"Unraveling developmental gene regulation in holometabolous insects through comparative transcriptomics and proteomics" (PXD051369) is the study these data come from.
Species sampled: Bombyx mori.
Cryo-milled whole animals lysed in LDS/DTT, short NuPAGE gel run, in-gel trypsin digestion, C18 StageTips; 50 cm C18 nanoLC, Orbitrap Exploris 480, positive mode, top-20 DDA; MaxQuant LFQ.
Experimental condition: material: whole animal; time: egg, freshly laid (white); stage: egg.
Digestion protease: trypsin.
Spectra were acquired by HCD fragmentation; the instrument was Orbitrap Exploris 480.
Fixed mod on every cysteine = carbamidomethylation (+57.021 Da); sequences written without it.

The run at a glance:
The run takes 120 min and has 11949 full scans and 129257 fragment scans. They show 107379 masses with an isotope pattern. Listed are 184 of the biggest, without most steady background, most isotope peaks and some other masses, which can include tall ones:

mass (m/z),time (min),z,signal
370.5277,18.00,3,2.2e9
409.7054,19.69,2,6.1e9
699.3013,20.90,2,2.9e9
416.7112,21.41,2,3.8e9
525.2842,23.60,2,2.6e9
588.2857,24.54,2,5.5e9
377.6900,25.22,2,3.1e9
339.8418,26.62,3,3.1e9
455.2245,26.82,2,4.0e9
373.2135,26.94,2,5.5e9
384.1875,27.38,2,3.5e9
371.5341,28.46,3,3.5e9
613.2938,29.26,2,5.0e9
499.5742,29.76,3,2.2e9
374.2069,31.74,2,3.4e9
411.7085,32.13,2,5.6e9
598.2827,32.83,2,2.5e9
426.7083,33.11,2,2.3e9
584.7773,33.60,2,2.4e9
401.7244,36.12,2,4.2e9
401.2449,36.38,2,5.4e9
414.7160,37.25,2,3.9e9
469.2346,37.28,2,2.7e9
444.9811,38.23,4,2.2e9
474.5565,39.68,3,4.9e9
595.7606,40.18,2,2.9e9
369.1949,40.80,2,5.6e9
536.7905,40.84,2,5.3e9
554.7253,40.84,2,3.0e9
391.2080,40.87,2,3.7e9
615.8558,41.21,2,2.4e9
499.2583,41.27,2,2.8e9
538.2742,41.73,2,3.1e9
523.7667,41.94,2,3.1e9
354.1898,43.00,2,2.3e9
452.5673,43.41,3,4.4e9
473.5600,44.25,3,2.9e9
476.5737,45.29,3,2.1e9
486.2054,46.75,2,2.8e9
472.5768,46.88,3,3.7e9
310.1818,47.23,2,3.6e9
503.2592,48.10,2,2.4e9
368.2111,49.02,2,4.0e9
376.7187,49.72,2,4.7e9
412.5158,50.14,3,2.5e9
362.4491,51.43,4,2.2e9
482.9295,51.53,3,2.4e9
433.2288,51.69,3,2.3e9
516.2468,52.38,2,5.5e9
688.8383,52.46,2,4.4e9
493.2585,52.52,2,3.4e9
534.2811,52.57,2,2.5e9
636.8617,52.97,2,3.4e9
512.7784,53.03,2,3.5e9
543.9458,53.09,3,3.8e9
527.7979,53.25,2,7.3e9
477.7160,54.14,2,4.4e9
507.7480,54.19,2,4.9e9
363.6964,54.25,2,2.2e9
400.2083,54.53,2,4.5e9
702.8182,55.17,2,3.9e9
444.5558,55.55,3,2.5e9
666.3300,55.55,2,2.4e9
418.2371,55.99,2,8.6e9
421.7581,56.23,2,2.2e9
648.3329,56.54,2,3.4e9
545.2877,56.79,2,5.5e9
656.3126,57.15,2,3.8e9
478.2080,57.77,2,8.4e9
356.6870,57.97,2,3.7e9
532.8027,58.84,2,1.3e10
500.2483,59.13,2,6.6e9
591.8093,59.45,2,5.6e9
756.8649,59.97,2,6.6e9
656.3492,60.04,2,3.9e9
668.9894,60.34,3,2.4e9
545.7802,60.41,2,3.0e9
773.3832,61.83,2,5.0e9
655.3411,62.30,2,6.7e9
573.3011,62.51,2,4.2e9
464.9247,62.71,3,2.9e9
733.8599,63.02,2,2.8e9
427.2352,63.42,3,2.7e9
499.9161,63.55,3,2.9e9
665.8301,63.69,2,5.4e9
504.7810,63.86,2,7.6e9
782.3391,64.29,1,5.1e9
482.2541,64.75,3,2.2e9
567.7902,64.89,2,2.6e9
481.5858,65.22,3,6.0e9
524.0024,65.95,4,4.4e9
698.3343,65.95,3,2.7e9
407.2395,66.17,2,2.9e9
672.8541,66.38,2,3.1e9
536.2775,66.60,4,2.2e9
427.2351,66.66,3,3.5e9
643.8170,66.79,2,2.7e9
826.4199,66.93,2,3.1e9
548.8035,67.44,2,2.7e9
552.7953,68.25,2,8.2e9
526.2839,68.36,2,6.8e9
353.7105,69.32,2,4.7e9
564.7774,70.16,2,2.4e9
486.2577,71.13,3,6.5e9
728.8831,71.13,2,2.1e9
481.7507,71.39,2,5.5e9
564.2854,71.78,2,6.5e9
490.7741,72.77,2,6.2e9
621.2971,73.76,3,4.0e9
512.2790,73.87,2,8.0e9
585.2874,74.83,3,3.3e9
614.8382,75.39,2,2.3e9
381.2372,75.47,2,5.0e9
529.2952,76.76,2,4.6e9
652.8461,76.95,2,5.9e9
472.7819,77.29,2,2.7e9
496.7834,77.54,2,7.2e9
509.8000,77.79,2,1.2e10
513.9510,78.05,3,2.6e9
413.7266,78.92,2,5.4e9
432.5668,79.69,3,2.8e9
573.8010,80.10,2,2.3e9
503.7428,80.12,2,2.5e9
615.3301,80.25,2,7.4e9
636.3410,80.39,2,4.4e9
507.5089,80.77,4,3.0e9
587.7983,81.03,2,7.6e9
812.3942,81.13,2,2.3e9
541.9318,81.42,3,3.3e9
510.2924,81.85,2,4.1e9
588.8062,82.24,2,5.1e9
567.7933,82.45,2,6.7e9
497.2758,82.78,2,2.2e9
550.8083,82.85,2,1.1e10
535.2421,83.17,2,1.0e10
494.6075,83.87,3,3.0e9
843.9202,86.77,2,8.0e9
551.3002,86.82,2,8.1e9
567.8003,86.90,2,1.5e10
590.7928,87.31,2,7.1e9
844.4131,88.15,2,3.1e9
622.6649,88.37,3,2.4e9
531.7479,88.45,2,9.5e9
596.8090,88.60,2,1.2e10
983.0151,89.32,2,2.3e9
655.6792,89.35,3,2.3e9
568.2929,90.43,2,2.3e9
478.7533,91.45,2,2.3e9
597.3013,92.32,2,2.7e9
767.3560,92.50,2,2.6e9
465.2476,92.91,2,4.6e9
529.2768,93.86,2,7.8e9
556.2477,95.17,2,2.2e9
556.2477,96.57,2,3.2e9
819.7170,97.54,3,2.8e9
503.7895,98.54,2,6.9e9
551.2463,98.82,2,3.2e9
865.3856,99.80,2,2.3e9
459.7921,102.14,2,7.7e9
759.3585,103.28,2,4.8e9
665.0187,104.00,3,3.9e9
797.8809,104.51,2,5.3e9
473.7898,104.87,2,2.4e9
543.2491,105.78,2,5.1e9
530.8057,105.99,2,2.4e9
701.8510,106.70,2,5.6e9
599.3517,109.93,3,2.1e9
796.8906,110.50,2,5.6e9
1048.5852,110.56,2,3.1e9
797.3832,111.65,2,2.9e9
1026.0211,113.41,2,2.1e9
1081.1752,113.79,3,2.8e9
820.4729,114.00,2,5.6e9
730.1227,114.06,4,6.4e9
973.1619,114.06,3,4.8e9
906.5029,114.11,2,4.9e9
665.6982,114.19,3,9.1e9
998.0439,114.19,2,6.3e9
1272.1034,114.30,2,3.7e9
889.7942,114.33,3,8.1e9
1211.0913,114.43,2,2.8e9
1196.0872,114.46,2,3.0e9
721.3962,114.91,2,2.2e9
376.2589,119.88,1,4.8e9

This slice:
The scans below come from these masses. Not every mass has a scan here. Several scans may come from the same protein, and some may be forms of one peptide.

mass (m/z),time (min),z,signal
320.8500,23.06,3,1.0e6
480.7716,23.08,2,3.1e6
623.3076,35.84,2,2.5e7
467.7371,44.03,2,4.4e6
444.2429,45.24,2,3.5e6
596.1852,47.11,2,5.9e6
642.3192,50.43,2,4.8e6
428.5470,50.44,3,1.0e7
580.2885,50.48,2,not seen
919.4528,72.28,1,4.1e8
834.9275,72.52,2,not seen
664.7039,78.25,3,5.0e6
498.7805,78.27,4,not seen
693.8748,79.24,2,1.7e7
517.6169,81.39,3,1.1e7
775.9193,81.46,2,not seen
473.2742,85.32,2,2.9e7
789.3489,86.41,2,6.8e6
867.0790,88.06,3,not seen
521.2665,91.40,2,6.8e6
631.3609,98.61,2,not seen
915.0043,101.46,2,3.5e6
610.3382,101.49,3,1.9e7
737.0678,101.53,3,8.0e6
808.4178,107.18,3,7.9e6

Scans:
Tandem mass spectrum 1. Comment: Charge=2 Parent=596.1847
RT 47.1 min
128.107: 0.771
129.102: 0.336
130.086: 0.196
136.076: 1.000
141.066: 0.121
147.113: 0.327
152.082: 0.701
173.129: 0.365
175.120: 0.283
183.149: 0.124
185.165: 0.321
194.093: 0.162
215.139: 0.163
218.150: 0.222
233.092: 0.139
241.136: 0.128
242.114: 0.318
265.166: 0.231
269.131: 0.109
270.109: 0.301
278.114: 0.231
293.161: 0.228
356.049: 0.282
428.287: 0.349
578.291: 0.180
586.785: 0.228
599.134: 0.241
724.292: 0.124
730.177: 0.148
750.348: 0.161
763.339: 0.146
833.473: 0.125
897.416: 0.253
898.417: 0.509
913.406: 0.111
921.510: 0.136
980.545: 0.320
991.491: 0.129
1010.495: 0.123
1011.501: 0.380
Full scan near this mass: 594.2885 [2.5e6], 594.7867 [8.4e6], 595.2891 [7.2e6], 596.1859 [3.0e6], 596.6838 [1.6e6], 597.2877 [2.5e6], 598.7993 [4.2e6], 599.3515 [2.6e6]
Assigned peaks: no assignments
Peptide candidates: not identified

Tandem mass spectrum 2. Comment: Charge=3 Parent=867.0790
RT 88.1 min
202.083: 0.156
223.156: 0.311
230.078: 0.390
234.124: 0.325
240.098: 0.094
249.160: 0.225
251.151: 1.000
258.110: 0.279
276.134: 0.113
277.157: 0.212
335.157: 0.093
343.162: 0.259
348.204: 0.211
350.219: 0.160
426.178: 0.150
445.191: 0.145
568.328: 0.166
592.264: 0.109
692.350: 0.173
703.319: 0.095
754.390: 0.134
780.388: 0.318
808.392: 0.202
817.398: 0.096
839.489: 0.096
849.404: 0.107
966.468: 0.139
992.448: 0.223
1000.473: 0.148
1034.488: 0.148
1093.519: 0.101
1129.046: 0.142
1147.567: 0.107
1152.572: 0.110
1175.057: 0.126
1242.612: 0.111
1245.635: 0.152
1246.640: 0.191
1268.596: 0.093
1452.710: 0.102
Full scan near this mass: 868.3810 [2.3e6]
Assigned peaks: y8 992.45 | y10 1242.61 | y19^2 1093.52 | y20^2 1129.05 | b2 230.08 | b3 343.16 | b10 1000.47 | a2 202.08
Peptide candidates:
1. NDIASVAEEANDKHLTAWADICR (90%)

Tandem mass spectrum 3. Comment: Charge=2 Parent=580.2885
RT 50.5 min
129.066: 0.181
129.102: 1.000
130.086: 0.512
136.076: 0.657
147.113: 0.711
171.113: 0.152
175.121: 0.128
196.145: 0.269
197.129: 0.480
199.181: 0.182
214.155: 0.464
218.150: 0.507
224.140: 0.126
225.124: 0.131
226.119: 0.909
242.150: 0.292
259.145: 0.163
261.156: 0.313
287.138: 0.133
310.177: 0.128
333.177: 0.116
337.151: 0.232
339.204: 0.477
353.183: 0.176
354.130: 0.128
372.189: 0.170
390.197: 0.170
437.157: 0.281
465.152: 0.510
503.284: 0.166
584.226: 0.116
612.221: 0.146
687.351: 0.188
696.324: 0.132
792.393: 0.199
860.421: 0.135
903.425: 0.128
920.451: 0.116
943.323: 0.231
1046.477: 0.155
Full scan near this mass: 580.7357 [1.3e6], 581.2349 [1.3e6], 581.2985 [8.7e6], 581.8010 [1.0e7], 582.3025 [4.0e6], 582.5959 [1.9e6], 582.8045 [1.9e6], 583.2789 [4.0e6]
Assigned peaks: y1 147.11 | y2 310.18 | y8 860.42 | y10 1046.48 | b2 171.11 | y1-H2O 129.10 | y1-NH3 130.09 | Y immonium 136.08
Peptide candidates:
1. LGEGSYGSVYK (85%)
2. something unlisted (15%)

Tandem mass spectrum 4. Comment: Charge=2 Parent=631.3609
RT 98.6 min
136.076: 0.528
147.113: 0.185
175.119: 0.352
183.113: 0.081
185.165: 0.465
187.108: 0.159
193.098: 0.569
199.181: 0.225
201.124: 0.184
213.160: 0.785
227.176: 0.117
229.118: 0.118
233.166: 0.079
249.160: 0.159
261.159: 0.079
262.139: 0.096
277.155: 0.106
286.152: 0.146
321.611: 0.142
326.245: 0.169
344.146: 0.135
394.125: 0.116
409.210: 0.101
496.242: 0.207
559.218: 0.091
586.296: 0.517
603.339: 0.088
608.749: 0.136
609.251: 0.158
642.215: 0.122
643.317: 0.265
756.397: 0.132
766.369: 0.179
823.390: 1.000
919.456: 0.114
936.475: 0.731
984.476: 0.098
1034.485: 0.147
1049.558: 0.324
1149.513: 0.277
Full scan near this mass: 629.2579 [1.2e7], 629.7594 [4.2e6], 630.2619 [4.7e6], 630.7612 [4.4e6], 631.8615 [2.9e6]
Assigned peaks: y1 175.12 | y7 766.37 | y8 823.39 | y9 936.48 | y10 1049.56 | b2 213.16 | b3 326.25 | y9-NH3 919.46 | a2 185.17 | internal LI-CO 199.18 | internal LI 227.18 | internal FI-CO 233.17 | internal FI 261.16
Peptide candidates:
1. VLILGGCGFIGR (90%)

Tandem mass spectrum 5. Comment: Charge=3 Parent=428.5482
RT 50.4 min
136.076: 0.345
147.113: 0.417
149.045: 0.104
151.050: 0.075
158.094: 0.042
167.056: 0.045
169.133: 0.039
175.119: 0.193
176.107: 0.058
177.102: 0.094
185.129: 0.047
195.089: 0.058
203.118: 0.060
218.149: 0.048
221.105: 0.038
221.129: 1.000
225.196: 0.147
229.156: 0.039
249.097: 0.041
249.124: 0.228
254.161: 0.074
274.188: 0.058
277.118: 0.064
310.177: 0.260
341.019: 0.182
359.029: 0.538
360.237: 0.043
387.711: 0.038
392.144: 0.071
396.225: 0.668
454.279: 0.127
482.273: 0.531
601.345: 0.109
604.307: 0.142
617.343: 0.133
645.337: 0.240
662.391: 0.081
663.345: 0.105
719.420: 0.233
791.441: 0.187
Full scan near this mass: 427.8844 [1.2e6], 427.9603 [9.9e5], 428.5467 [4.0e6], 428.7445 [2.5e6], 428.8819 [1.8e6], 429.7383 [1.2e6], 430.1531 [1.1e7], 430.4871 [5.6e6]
Assigned peaks: y1 147.11 | y2 310.18 | y6 791.44 | y6^2 396.23 | b2 249.12 | y6-NH3^2 387.71 | a2 221.13 | internal PR 254.16 | internal FE 277.12 | internal FED 392.14 | internal PRVE 482.27 | internal PRVEY 645.34 | Y immonium 136.08
Peptide candidates:
1. TFEDPRVEYK (90%)

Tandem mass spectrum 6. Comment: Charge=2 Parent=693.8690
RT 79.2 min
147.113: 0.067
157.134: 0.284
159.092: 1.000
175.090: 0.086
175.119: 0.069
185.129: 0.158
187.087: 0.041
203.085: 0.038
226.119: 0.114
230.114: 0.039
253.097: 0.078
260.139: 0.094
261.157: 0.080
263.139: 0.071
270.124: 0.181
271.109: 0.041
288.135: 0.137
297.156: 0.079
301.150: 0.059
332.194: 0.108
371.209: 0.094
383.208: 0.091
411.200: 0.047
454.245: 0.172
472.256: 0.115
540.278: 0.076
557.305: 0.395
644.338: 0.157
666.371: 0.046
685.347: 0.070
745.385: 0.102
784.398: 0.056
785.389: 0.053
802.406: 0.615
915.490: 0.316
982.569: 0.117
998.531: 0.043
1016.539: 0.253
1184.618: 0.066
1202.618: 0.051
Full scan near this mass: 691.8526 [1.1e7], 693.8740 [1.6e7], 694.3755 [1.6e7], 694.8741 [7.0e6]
Assigned peaks: y1 147.11 | y2 261.16 | y3 332.19 | y5 557.31 | y6 644.34 | y7 745.39 | y8 802.41 | y9 915.49 | y10 1016.54 | y11 1202.62 | b2 185.13 | b3 371.21 | b4 472.26 | y5-NH3 540.28 | y8-H2O 784.40 | y10-H2O 998.53 | y11-H2O 1184.62 | b4-H2O 454.25 | a2 157.13 | internal PQ 226.12 | internal WT-CO 260.14 | internal WT-H2O 270.12 | internal WT 288.14 | internal PQA 297.16 | internal PQAN 411.20 | W immonium 159.09
Peptide candidates:
1. AIWTLGTSPQANK (90%)

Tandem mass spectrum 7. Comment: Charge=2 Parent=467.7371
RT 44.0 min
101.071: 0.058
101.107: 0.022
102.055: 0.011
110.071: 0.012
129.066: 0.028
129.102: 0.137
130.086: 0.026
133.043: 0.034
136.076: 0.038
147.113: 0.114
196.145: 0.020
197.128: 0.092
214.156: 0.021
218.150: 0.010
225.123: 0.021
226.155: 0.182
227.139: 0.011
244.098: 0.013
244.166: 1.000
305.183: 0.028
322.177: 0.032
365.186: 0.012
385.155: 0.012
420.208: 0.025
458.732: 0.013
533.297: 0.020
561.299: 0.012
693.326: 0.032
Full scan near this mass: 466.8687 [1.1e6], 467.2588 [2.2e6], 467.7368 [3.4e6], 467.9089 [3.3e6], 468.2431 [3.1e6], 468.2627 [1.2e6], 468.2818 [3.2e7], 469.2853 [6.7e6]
Assigned peaks: y1 147.11 | y3 305.18 | y4 420.21 | y5 533.30 | y6 693.33 | y1-H2O 129.10 | y1-NH3 130.09 | b2-NH3 225.12 | b3-NH3 385.16 | a1 101.07 | a2 214.16 | precursor-H2O^2 458.73 | K immonium 101.11 | C(cam) immonium 133.04
Peptide candidates:
1. QLCLDGTK (99%)

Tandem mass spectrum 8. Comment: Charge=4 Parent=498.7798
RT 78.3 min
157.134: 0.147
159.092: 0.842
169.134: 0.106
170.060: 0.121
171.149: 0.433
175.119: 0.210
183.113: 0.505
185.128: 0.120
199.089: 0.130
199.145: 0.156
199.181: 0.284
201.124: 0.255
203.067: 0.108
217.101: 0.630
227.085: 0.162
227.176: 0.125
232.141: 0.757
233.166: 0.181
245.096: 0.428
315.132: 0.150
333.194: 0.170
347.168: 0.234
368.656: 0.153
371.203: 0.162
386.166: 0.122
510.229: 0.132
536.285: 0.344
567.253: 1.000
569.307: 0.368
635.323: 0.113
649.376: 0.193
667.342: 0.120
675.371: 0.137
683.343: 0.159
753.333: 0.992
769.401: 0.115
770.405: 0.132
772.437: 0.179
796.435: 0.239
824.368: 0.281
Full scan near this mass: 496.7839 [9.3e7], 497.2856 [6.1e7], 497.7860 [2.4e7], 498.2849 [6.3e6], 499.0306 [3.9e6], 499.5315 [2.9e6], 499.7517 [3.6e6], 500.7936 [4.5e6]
Assigned peaks: y3 371.20 | y5 569.31 | y6 683.34 | y7 796.44 | b2 199.15 | a2 171.15
Peptide candidates:
1. VVDKTPPQLAFLNPTHSK (90%)

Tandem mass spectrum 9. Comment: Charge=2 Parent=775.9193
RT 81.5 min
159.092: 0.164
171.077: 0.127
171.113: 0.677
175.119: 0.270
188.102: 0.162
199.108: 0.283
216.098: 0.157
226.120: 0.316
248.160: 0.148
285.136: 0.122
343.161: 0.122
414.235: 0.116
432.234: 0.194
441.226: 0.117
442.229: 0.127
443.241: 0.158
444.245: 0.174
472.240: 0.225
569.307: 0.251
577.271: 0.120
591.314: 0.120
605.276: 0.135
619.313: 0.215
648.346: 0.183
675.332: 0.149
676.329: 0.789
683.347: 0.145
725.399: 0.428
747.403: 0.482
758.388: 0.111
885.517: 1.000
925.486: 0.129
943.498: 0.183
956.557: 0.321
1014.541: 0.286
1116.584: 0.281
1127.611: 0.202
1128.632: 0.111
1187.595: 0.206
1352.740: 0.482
Assigned peaks: y5 569.31 | y6 683.35 | y8 943.50 | y9 1014.54 | y10 1127.61 | y12 1352.74 | y13^2 725.40 | b2 199.11 | y8-H2O 925.49 | b6-NH3 591.31 | a2 171.11
Peptide candidates:
1. TPPQLAFLNPTHSK (99%)

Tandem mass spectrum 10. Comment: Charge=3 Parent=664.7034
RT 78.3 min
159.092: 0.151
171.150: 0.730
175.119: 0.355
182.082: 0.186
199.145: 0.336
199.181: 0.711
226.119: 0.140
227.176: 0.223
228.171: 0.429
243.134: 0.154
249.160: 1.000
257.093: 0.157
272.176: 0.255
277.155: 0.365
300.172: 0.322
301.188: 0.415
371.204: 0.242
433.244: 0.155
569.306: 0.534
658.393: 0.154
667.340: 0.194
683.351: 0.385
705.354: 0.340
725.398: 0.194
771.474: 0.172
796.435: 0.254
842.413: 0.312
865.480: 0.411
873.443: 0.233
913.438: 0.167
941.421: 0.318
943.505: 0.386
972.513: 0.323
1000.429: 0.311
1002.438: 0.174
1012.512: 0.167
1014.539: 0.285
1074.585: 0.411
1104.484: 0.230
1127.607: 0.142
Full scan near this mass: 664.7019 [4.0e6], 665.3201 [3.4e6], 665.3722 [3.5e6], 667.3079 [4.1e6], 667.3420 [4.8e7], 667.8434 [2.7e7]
The same neutral mass as scan 8, at another charge and at about the same time. The peaks in common include that scan's b2, y3, y5, y6 and y7.
Assigned peaks: y3 371.20 | y5 569.31 | y6 683.35 | y7 796.44 | y8 943.51 | y9 1014.54 | y13^2 725.40 | b2 199.15 | b8 865.48 | b8^2 433.24 | a2 171.15
Peptide candidates:
1. VVDKTPPQLAFLNPTHSK (99%)

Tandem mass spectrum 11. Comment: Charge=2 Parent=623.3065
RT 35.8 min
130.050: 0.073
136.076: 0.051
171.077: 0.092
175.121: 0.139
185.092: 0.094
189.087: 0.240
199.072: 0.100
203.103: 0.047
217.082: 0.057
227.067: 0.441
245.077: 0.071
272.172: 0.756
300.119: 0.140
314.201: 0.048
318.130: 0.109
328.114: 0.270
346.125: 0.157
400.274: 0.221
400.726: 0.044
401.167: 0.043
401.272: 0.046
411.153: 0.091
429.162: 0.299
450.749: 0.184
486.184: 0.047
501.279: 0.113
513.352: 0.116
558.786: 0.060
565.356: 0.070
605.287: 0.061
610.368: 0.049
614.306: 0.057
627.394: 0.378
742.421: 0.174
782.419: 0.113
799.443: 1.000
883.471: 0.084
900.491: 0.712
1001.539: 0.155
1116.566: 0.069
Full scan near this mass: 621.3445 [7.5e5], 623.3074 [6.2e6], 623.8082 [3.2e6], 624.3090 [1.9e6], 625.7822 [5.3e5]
Assigned peaks: y1 175.12 | y2 272.17 | y4 513.35 | y5 627.39 | y5^2 314.20 | y6 742.42 | y7 799.44 | y8 900.49 | y8^2 450.75 | y9 1001.54 | y10 1116.57 | y10^2 558.79 | b1 130.05 | b2 245.08 | b3 346.13 | y5-NH3 610.37 | y7-NH3 782.42 | y8-NH3 883.47 | b2-H2O 227.07 | b3-H2O 328.11 | b4-H2O 429.16 | b5-H2O 486.18 | a2 217.08 | a3 318.13 | precursor-H2O^2 614.31 | internal TT-H2O 185.09 | internal TT 203.10
Peptide candidates:
1. (+42.01)-SDTTGDNLKPR (99%)

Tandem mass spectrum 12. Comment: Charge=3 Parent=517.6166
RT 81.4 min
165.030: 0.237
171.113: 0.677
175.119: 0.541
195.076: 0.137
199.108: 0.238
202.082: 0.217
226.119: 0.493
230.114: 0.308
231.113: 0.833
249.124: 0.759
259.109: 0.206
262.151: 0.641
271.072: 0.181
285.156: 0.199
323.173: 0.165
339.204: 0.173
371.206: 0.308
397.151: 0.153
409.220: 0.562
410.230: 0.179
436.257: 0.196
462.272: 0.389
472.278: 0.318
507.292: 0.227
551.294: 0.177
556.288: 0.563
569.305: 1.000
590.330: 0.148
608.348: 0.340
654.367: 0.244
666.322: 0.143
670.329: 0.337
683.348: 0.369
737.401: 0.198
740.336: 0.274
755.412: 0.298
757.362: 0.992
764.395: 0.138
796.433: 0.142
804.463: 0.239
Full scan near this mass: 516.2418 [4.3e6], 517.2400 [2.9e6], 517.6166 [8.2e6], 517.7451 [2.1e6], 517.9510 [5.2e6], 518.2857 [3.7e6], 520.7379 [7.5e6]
Same neutral mass as scan 9, at another charge and at about the same time. The peaks in common include that scan's b2, y5 and y6.
Assigned peaks: y3 371.21 | y5 569.31 | y5^2 285.16 | y6 683.35 | y7 796.43 | b2 199.11 | b6 608.35 | b7 755.41 | y5-H2O 551.29 | y6-NH3 666.32 | b6-H2O 590.33 | b7-H2O 737.40 | a2 171.11 | internal PPQ 323.17 | internal PQL 339.20 | internal PPQL 436.26 | internal PPQLA 507.29 | internal PPQLAF 654.37
Peptide candidates:
1. TPPQLAFLNPTHSK (90%)
Further peaks fit a co-eluting peptide: EFSNFFSR [z=2] - y1 175.12 | y2 262.15 | y3 409.22 | y4 556.29 | y5 670.33 | y6 757.36

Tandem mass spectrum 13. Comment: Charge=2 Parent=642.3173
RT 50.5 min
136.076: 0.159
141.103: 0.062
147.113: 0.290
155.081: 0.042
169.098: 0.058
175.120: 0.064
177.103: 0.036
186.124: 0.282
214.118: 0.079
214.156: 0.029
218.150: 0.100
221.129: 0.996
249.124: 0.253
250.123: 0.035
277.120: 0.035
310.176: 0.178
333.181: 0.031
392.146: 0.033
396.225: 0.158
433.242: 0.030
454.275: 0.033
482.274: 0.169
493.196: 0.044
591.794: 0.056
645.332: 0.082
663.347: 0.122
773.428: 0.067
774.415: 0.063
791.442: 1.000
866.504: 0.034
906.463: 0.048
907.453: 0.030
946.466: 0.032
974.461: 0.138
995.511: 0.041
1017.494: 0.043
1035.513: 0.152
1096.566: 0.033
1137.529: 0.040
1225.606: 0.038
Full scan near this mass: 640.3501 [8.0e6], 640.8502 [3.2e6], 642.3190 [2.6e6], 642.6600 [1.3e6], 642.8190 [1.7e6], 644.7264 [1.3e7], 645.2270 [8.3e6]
Same neutral mass as scan 5, in a different charge state and at about the same time. Recurring here: that scan's b2, y1, y2, y6 and y6^2.
Assigned peaks: y1 147.11 | y2 310.18 | y6 791.44 | y6^2 396.23 | y7 906.46 | y8 1035.51 | y9^2 591.79 | b2 249.12 | b4 493.20 | b8 974.46 | b9 1137.53 | y6-H2O 773.43 | y6-NH3 774.42 | y8-H2O 1017.49 | a2 221.13 | a8 946.47 | internal FE 277.12 | internal FED 392.15 | internal PRVE 482.27 | internal PRVEY 645.33 | Y immonium 136.08
Peptide candidates:
1. TFEDPRVEYK (99%)

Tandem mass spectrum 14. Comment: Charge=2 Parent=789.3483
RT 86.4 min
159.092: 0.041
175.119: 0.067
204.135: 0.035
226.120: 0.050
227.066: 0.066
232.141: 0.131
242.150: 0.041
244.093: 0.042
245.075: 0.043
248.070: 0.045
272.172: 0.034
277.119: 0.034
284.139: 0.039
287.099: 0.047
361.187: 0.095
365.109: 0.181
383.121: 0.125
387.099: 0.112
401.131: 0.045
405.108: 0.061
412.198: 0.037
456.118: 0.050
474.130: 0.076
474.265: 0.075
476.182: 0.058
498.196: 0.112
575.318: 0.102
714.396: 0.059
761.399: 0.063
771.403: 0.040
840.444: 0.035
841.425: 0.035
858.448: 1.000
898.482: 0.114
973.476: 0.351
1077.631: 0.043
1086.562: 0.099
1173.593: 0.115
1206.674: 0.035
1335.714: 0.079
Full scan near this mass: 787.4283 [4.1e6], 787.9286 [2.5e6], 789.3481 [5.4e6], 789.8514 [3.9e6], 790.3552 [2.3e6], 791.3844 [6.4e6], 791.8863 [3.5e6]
Assigned peaks: y1 175.12 | y2 232.14 | y3 361.19 | y4 474.27 | y5 575.32 | y6 761.40 | y7 858.45 | y8 973.48 | y9 1086.56 | y10 1173.59 | b2 245.08 | b3 405.11 | y7-H2O 840.44 | y7-NH3 841.43 | b2-H2O 227.07 | b3-H2O 387.10 | b4-H2O 474.13 | internal CS 248.07 | internal PW 284.14 | internal DCSI 476.18 | W immonium 159.09
Peptide candidates:
1. EDCSIDPWTIEGR (99%)

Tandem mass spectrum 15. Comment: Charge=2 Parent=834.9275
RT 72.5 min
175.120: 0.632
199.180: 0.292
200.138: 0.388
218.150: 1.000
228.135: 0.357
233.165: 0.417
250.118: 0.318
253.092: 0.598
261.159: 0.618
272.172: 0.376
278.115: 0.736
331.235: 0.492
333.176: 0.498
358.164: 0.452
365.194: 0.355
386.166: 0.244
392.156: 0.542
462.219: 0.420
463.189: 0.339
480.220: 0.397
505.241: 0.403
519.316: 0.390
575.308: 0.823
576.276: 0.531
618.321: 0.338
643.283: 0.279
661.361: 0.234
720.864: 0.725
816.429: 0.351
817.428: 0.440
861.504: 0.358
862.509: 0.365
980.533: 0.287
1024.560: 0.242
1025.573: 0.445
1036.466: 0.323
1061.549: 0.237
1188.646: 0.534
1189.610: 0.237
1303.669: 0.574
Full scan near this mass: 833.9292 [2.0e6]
Assigned peaks: y2 218.15 | y3 331.24 | y5 519.32 | y9 861.50 | y10 1024.56 | b2 228.14 | b3 365.19 | b4 480.22 | b5 643.28 | b4-NH3 463.19 | a2 200.14 | y9 M+1 862.51
Peptide candidates:
1. INHDYYGTAISTLAK as its M+2 isotope (99%)

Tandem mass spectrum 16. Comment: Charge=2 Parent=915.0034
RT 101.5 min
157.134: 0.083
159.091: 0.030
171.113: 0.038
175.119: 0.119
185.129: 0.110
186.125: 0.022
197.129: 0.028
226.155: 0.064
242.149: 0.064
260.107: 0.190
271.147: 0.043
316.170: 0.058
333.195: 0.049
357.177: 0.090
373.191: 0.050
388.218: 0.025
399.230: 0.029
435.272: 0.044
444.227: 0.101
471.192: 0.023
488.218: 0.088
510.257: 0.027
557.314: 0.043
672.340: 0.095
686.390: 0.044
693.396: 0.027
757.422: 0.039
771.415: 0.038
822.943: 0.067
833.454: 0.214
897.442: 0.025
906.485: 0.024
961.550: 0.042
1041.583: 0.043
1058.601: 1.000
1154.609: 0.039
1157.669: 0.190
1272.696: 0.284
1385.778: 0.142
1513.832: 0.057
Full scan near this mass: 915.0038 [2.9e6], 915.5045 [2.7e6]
Assigned peaks: y1 175.12 | y3 435.27 | y7 833.45 | y8 961.55 | y9 1058.60 | y10 1157.67 | y11 1272.70 | y12 1385.78 | y12^2 693.40 | y13 1513.83 | y13^2 757.42 | y14^2 822.94 | b2 185.13 | b3 316.17 | b4 444.23 | b5 557.31 | b6 672.34 | b7 771.42 | y9-NH3 1041.58 | a2 157.13 | precursor-NH3^2 906.49 | internal VP 197.13 | internal PK 226.16 | internal QL 242.15 | internal MQ 260.11 | internal QLD 357.18 | internal LMQ 373.19 | internal MQLD 488.22
Peptide candidates:
1. ALMQLDVPKPTAELFR (99%)

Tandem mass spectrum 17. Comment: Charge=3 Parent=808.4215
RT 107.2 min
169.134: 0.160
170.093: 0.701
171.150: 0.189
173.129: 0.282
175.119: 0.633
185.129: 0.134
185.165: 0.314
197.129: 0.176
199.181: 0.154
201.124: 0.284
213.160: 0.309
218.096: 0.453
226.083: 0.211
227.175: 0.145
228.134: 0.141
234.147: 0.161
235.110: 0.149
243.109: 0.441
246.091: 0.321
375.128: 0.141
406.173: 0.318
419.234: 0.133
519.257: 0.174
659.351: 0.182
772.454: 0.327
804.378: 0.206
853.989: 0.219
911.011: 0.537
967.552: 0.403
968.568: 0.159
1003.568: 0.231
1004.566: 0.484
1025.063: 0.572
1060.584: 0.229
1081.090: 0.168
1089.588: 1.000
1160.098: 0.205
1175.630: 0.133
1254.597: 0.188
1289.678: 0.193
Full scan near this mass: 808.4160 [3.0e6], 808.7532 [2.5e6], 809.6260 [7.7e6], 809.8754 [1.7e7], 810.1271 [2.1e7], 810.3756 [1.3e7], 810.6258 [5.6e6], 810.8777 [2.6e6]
Assigned peaks: y1 175.12 | y10 1060.58 | y14^2 772.45 | y15^2 853.99 | y16^2 911.01 | y17^2 967.55 | y18^2 1025.06 | y19^2 1089.59 | b2 246.09 | a2 218.10 | internal AI 185.13 | internal IV-CO 185.17 | internal II-CO 199.18 | internal IV 213.16 | internal II 227.18 | internal LN 228.13
Peptide candidates:
1. NMEDLNYTIIRPAIVYGIGDR (90%)

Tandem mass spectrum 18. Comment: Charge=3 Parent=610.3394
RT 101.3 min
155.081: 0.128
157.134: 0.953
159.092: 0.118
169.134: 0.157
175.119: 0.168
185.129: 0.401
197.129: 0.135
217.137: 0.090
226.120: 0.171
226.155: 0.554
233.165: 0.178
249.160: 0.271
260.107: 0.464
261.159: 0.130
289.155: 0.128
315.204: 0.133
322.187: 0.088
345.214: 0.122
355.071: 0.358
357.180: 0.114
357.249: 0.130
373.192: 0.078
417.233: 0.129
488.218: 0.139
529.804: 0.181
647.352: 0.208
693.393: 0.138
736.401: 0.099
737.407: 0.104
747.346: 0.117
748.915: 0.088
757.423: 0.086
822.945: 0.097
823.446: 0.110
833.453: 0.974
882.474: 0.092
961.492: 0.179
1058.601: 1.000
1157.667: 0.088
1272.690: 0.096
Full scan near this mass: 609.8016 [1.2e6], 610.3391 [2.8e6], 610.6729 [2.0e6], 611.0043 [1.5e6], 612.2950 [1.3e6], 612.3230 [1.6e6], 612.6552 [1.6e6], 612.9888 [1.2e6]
The same neutral mass as scan 16, in a different charge state and at about the same time. The peaks in common include scan 16's y1, y7, y9, y10, y11, y12^2, y13^2 and y14^2.
Assigned peaks: y1 175.12 | y2 322.19 | y6 736.40 | y7 833.45 | y7^2 417.23 | y9 1058.60 | y9^2 529.80 | y10 1157.67 | y11 1272.69 | y12^2 693.39 | y13^2 757.42 | y14^2 822.95 | b2 185.13 | y13-NH3^2 748.92 | a2 157.13 | internal VP-CO 169.13 | internal VP 197.13 | internal PK 226.16 | internal LF-CO 233.17 | internal MQ 260.11 | internal LF 261.16 | internal LMQ 373.19 | internal MQLD 488.22 | y14^2 M+1 823.45
Peptide candidates:
1. ALMQLDVPKPTAELFR (99%)

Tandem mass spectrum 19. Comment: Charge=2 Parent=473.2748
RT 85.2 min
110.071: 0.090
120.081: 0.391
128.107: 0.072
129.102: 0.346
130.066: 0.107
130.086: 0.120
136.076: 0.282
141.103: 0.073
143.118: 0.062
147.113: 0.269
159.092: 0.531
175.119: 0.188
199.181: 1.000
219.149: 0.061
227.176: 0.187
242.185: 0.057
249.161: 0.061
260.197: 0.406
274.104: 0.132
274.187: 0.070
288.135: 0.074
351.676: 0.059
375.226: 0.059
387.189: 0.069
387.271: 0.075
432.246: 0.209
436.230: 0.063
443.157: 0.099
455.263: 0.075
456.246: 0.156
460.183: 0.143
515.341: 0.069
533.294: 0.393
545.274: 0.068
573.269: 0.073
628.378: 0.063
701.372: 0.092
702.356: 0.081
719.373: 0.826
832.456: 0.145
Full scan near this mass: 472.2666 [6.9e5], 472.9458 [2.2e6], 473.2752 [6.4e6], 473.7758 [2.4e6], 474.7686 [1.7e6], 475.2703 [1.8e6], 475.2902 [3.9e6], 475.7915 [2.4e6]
Assigned peaks: y1 147.11 | y2 260.20 | y3 375.23 | y4 432.25 | y5 533.29 | y6 719.37 | y7 832.46 | b2 227.18 | y1-H2O 129.10 | y1-NH3 130.09 | y2-H2O 242.19 | y6-NH3^2 351.68 | a2 199.18 | internal TGD 274.10 | internal WT 288.14 | internal TGDL 387.19 | internal WTGD 460.18 | W immonium 159.09
Peptide candidates:
1. LLWTGDLK (99%)

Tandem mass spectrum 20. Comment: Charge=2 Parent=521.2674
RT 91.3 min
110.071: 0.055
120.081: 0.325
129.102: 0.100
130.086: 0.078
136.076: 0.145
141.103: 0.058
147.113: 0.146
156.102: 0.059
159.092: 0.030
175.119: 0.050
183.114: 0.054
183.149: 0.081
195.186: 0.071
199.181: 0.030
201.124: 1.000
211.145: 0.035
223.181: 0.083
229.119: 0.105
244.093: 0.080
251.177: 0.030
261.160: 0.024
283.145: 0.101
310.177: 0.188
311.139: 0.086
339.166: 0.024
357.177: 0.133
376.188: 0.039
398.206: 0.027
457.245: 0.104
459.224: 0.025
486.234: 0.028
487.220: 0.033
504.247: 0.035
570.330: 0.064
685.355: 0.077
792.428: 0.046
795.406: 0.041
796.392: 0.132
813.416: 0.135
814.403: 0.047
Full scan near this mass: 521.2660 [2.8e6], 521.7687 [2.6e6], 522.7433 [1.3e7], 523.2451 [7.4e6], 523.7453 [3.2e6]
Assigned peaks: y1 147.11 | y2 310.18 | y3 457.25 | y4 570.33 | y5 685.36 | y6 813.42 | b2 229.12 | b3 357.18 | y1-H2O 129.10 | y1-NH3 130.09 | y6-H2O 795.41 | y6-NH3 796.39 | y6-H2O^2 398.21 | b3-H2O 339.17 | a2 201.12 | internal QD 244.09 | internal LF 261.16 | internal FY-CO 283.15 | internal FY 311.14 | internal DLF 376.19 | internal QDLF 504.25 | F immonium 120.08 | Y immonium 136.08
Peptide candidates:
1. DIQDLFYK (99%)

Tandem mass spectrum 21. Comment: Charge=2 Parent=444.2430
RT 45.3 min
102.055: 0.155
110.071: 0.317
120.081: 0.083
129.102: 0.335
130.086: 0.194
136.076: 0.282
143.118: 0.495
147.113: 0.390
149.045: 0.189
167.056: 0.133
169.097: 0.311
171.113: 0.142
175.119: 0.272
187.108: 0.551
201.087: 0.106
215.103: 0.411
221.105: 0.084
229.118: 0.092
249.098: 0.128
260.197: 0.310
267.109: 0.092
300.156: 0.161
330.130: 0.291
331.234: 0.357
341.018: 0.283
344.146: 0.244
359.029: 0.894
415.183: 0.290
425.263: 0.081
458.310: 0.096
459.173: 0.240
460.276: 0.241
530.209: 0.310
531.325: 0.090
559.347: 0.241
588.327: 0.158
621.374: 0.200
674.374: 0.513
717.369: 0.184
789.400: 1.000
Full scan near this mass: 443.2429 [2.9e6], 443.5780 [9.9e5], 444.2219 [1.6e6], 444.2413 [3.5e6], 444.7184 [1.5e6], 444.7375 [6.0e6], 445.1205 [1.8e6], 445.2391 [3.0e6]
Assigned peaks: y1 175.12 | y3 425.26 | y4 588.33 | y5 717.37 | b2 171.11 | b3 300.16 | a2 143.12 | E immonium 102.06 | H immonium 110.07 | Y immonium 136.08
Peptide candidates:
1. GLEYLHR (55%)
2. something unlisted (45%)

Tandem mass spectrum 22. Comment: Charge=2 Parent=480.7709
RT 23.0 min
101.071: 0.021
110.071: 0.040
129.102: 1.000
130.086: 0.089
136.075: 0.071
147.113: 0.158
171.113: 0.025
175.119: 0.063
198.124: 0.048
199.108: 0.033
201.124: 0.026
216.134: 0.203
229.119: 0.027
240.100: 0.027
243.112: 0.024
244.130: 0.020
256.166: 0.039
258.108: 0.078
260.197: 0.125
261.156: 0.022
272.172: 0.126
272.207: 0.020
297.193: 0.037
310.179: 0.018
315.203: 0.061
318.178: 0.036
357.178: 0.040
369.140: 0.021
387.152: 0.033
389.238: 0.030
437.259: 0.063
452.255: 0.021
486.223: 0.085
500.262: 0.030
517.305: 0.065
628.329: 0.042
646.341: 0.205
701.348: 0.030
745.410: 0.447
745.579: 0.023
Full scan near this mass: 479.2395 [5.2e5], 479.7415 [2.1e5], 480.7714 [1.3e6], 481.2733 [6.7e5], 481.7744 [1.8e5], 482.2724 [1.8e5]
Assigned peaks: y1 147.11 | y2 260.20 | y3 389.24 | y5 646.34 | y6 745.41 | y7^2 437.26 | b2 216.13 | b3 315.20 | b6 701.35 | y1-H2O 129.10 | y1-NH3 130.09 | y5-H2O 628.33 | b2-H2O 198.12 | b2-NH3 199.11 | b3-H2O 297.19 | internal VE-CO 201.12 | internal VE 229.12 | internal EQ-H2O 240.10 | internal EQ 258.11 | internal VEQ 357.18 | internal EQE-H2O 369.14 | internal EQE 387.15 | internal VEQE 486.22 | Q immonium 101.07
Peptide candidates:
1. SKVEQELK (99%)

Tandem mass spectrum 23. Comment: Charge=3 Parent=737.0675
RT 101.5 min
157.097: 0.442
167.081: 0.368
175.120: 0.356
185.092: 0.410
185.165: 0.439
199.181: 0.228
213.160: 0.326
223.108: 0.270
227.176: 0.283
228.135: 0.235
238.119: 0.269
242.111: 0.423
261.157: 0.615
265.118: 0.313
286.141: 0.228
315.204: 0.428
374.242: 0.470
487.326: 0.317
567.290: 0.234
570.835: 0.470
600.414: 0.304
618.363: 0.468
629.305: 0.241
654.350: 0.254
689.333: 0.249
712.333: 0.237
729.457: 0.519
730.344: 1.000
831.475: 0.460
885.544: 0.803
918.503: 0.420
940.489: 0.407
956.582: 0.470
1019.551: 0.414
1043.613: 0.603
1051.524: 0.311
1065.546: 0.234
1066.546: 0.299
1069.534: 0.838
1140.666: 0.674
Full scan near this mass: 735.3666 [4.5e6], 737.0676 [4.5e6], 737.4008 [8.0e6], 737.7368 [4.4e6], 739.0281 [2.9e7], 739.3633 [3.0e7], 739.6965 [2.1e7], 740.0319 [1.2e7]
Assigned peaks: y2 261.16 | y3 374.24 | y4 487.33 | y5 600.41 | y6 729.46 | y8 885.54 | y9 956.58 | y10 1043.61 | y11 1140.67 | y11^2 570.84 | b5 629.31 | b8 940.49 | b9 1069.53 | b9-H2O 1051.52 | a2 223.11 | internal GV 157.10 | internal PS-H2O 167.08 | internal PS 185.09 | internal LL-CO 199.18 | internal LL 227.18 | internal LN 228.14 | internal GVE 286.14
Peptide candidates:
1. YSLQHTPLEPSAGVELLLNK (99%)

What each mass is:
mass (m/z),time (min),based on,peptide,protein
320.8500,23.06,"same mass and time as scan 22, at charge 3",SKVEQELK,UDP-galactose 4-epimerase (Q2F5U7)
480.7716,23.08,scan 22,SKVEQELK,UDP-galactose 4-epimerase (Q2F5U7)
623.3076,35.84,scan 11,(+42.01)-SDTTGDNLKPR,UDP-galactose 4-epimerase (Q2F5U7)
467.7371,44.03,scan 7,QLCLDGTK,UDP-galactose 4-epimerase (Q2F5U7)
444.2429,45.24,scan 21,GLEYLHR (uncertain),"non-specific serine/threonine protein kinase (A0A8R2LUP4), if the peptide is right"
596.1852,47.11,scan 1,unknown,-
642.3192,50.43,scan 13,TFEDPRVEYK,UDP-galactose 4-epimerase (Q2F5U7)
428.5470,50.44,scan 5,TFEDPRVEYK,UDP-galactose 4-epimerase (Q2F5U7)
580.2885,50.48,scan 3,LGEGSYGSVYK,non-specific serine/threonine protein kinase (A0A8R2LUP4)
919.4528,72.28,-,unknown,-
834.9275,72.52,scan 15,INHDYYGTAISTLAK as its M+2 isotope,UDP-galactose 4-epimerase (Q2F5U7)
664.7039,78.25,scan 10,VVDKTPPQLAFLNPTHSK,UDP-galactose 4-epimerase (Q2F5U7)
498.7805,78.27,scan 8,VVDKTPPQLAFLNPTHSK,UDP-galactose 4-epimerase (Q2F5U7)
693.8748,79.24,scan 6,AIWTLGTSPQANK,UDP-galactose 4-epimerase (Q2F5U7)
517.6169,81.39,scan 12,TPPQLAFLNPTHSK,UDP-galactose 4-epimerase (Q2F5U7)
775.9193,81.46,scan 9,TPPQLAFLNPTHSK,UDP-galactose 4-epimerase (Q2F5U7)
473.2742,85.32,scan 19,LLWTGDLK,UDP-galactose 4-epimerase (Q2F5U7)
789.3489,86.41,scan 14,EDCSIDPWTIEGR,UDP-galactose 4-epimerase (Q2F5U7)
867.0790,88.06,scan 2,NDIASVAEEANDKHLTAWADICR,UDP-galactose 4-epimerase (Q2F5U7)
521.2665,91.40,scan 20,DIQDLFYK,RRM domain-containing protein (A0A8R2GAW3)
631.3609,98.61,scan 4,VLILGGCGFIGR,UDP-galactose 4-epimerase (Q2F5U7)
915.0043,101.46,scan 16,ALMQLDVPKPTAELFR,UDP-galactose 4-epimerase (Q2F5U7)
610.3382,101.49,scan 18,ALMQLDVPKPTAELFR,UDP-galactose 4-epimerase (Q2F5U7)
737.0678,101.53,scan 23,YSLQHTPLEPSAGVELLLNK,UDP-galactose 4-epimerase (Q2F5U7)
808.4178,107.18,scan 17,NMEDLNYTIIRPAIVYGIGDR,UDP-galactose 4-epimerase (Q2F5U7)

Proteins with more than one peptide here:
- Scans 2, 4, 5, 6, 7, 8, 9, 10, 11, 12, 13, 14, 15, 16, 17, 18, 19, 22 and 23: 15 peptides of UDP-galactose 4-epimerase (692916, Q2F5U7). These scans cover residues 2-24, 41-68, 149-161, 164-192, 214-221, 233-245, 271-308, 310-337 and 340-355 of its 384 residues.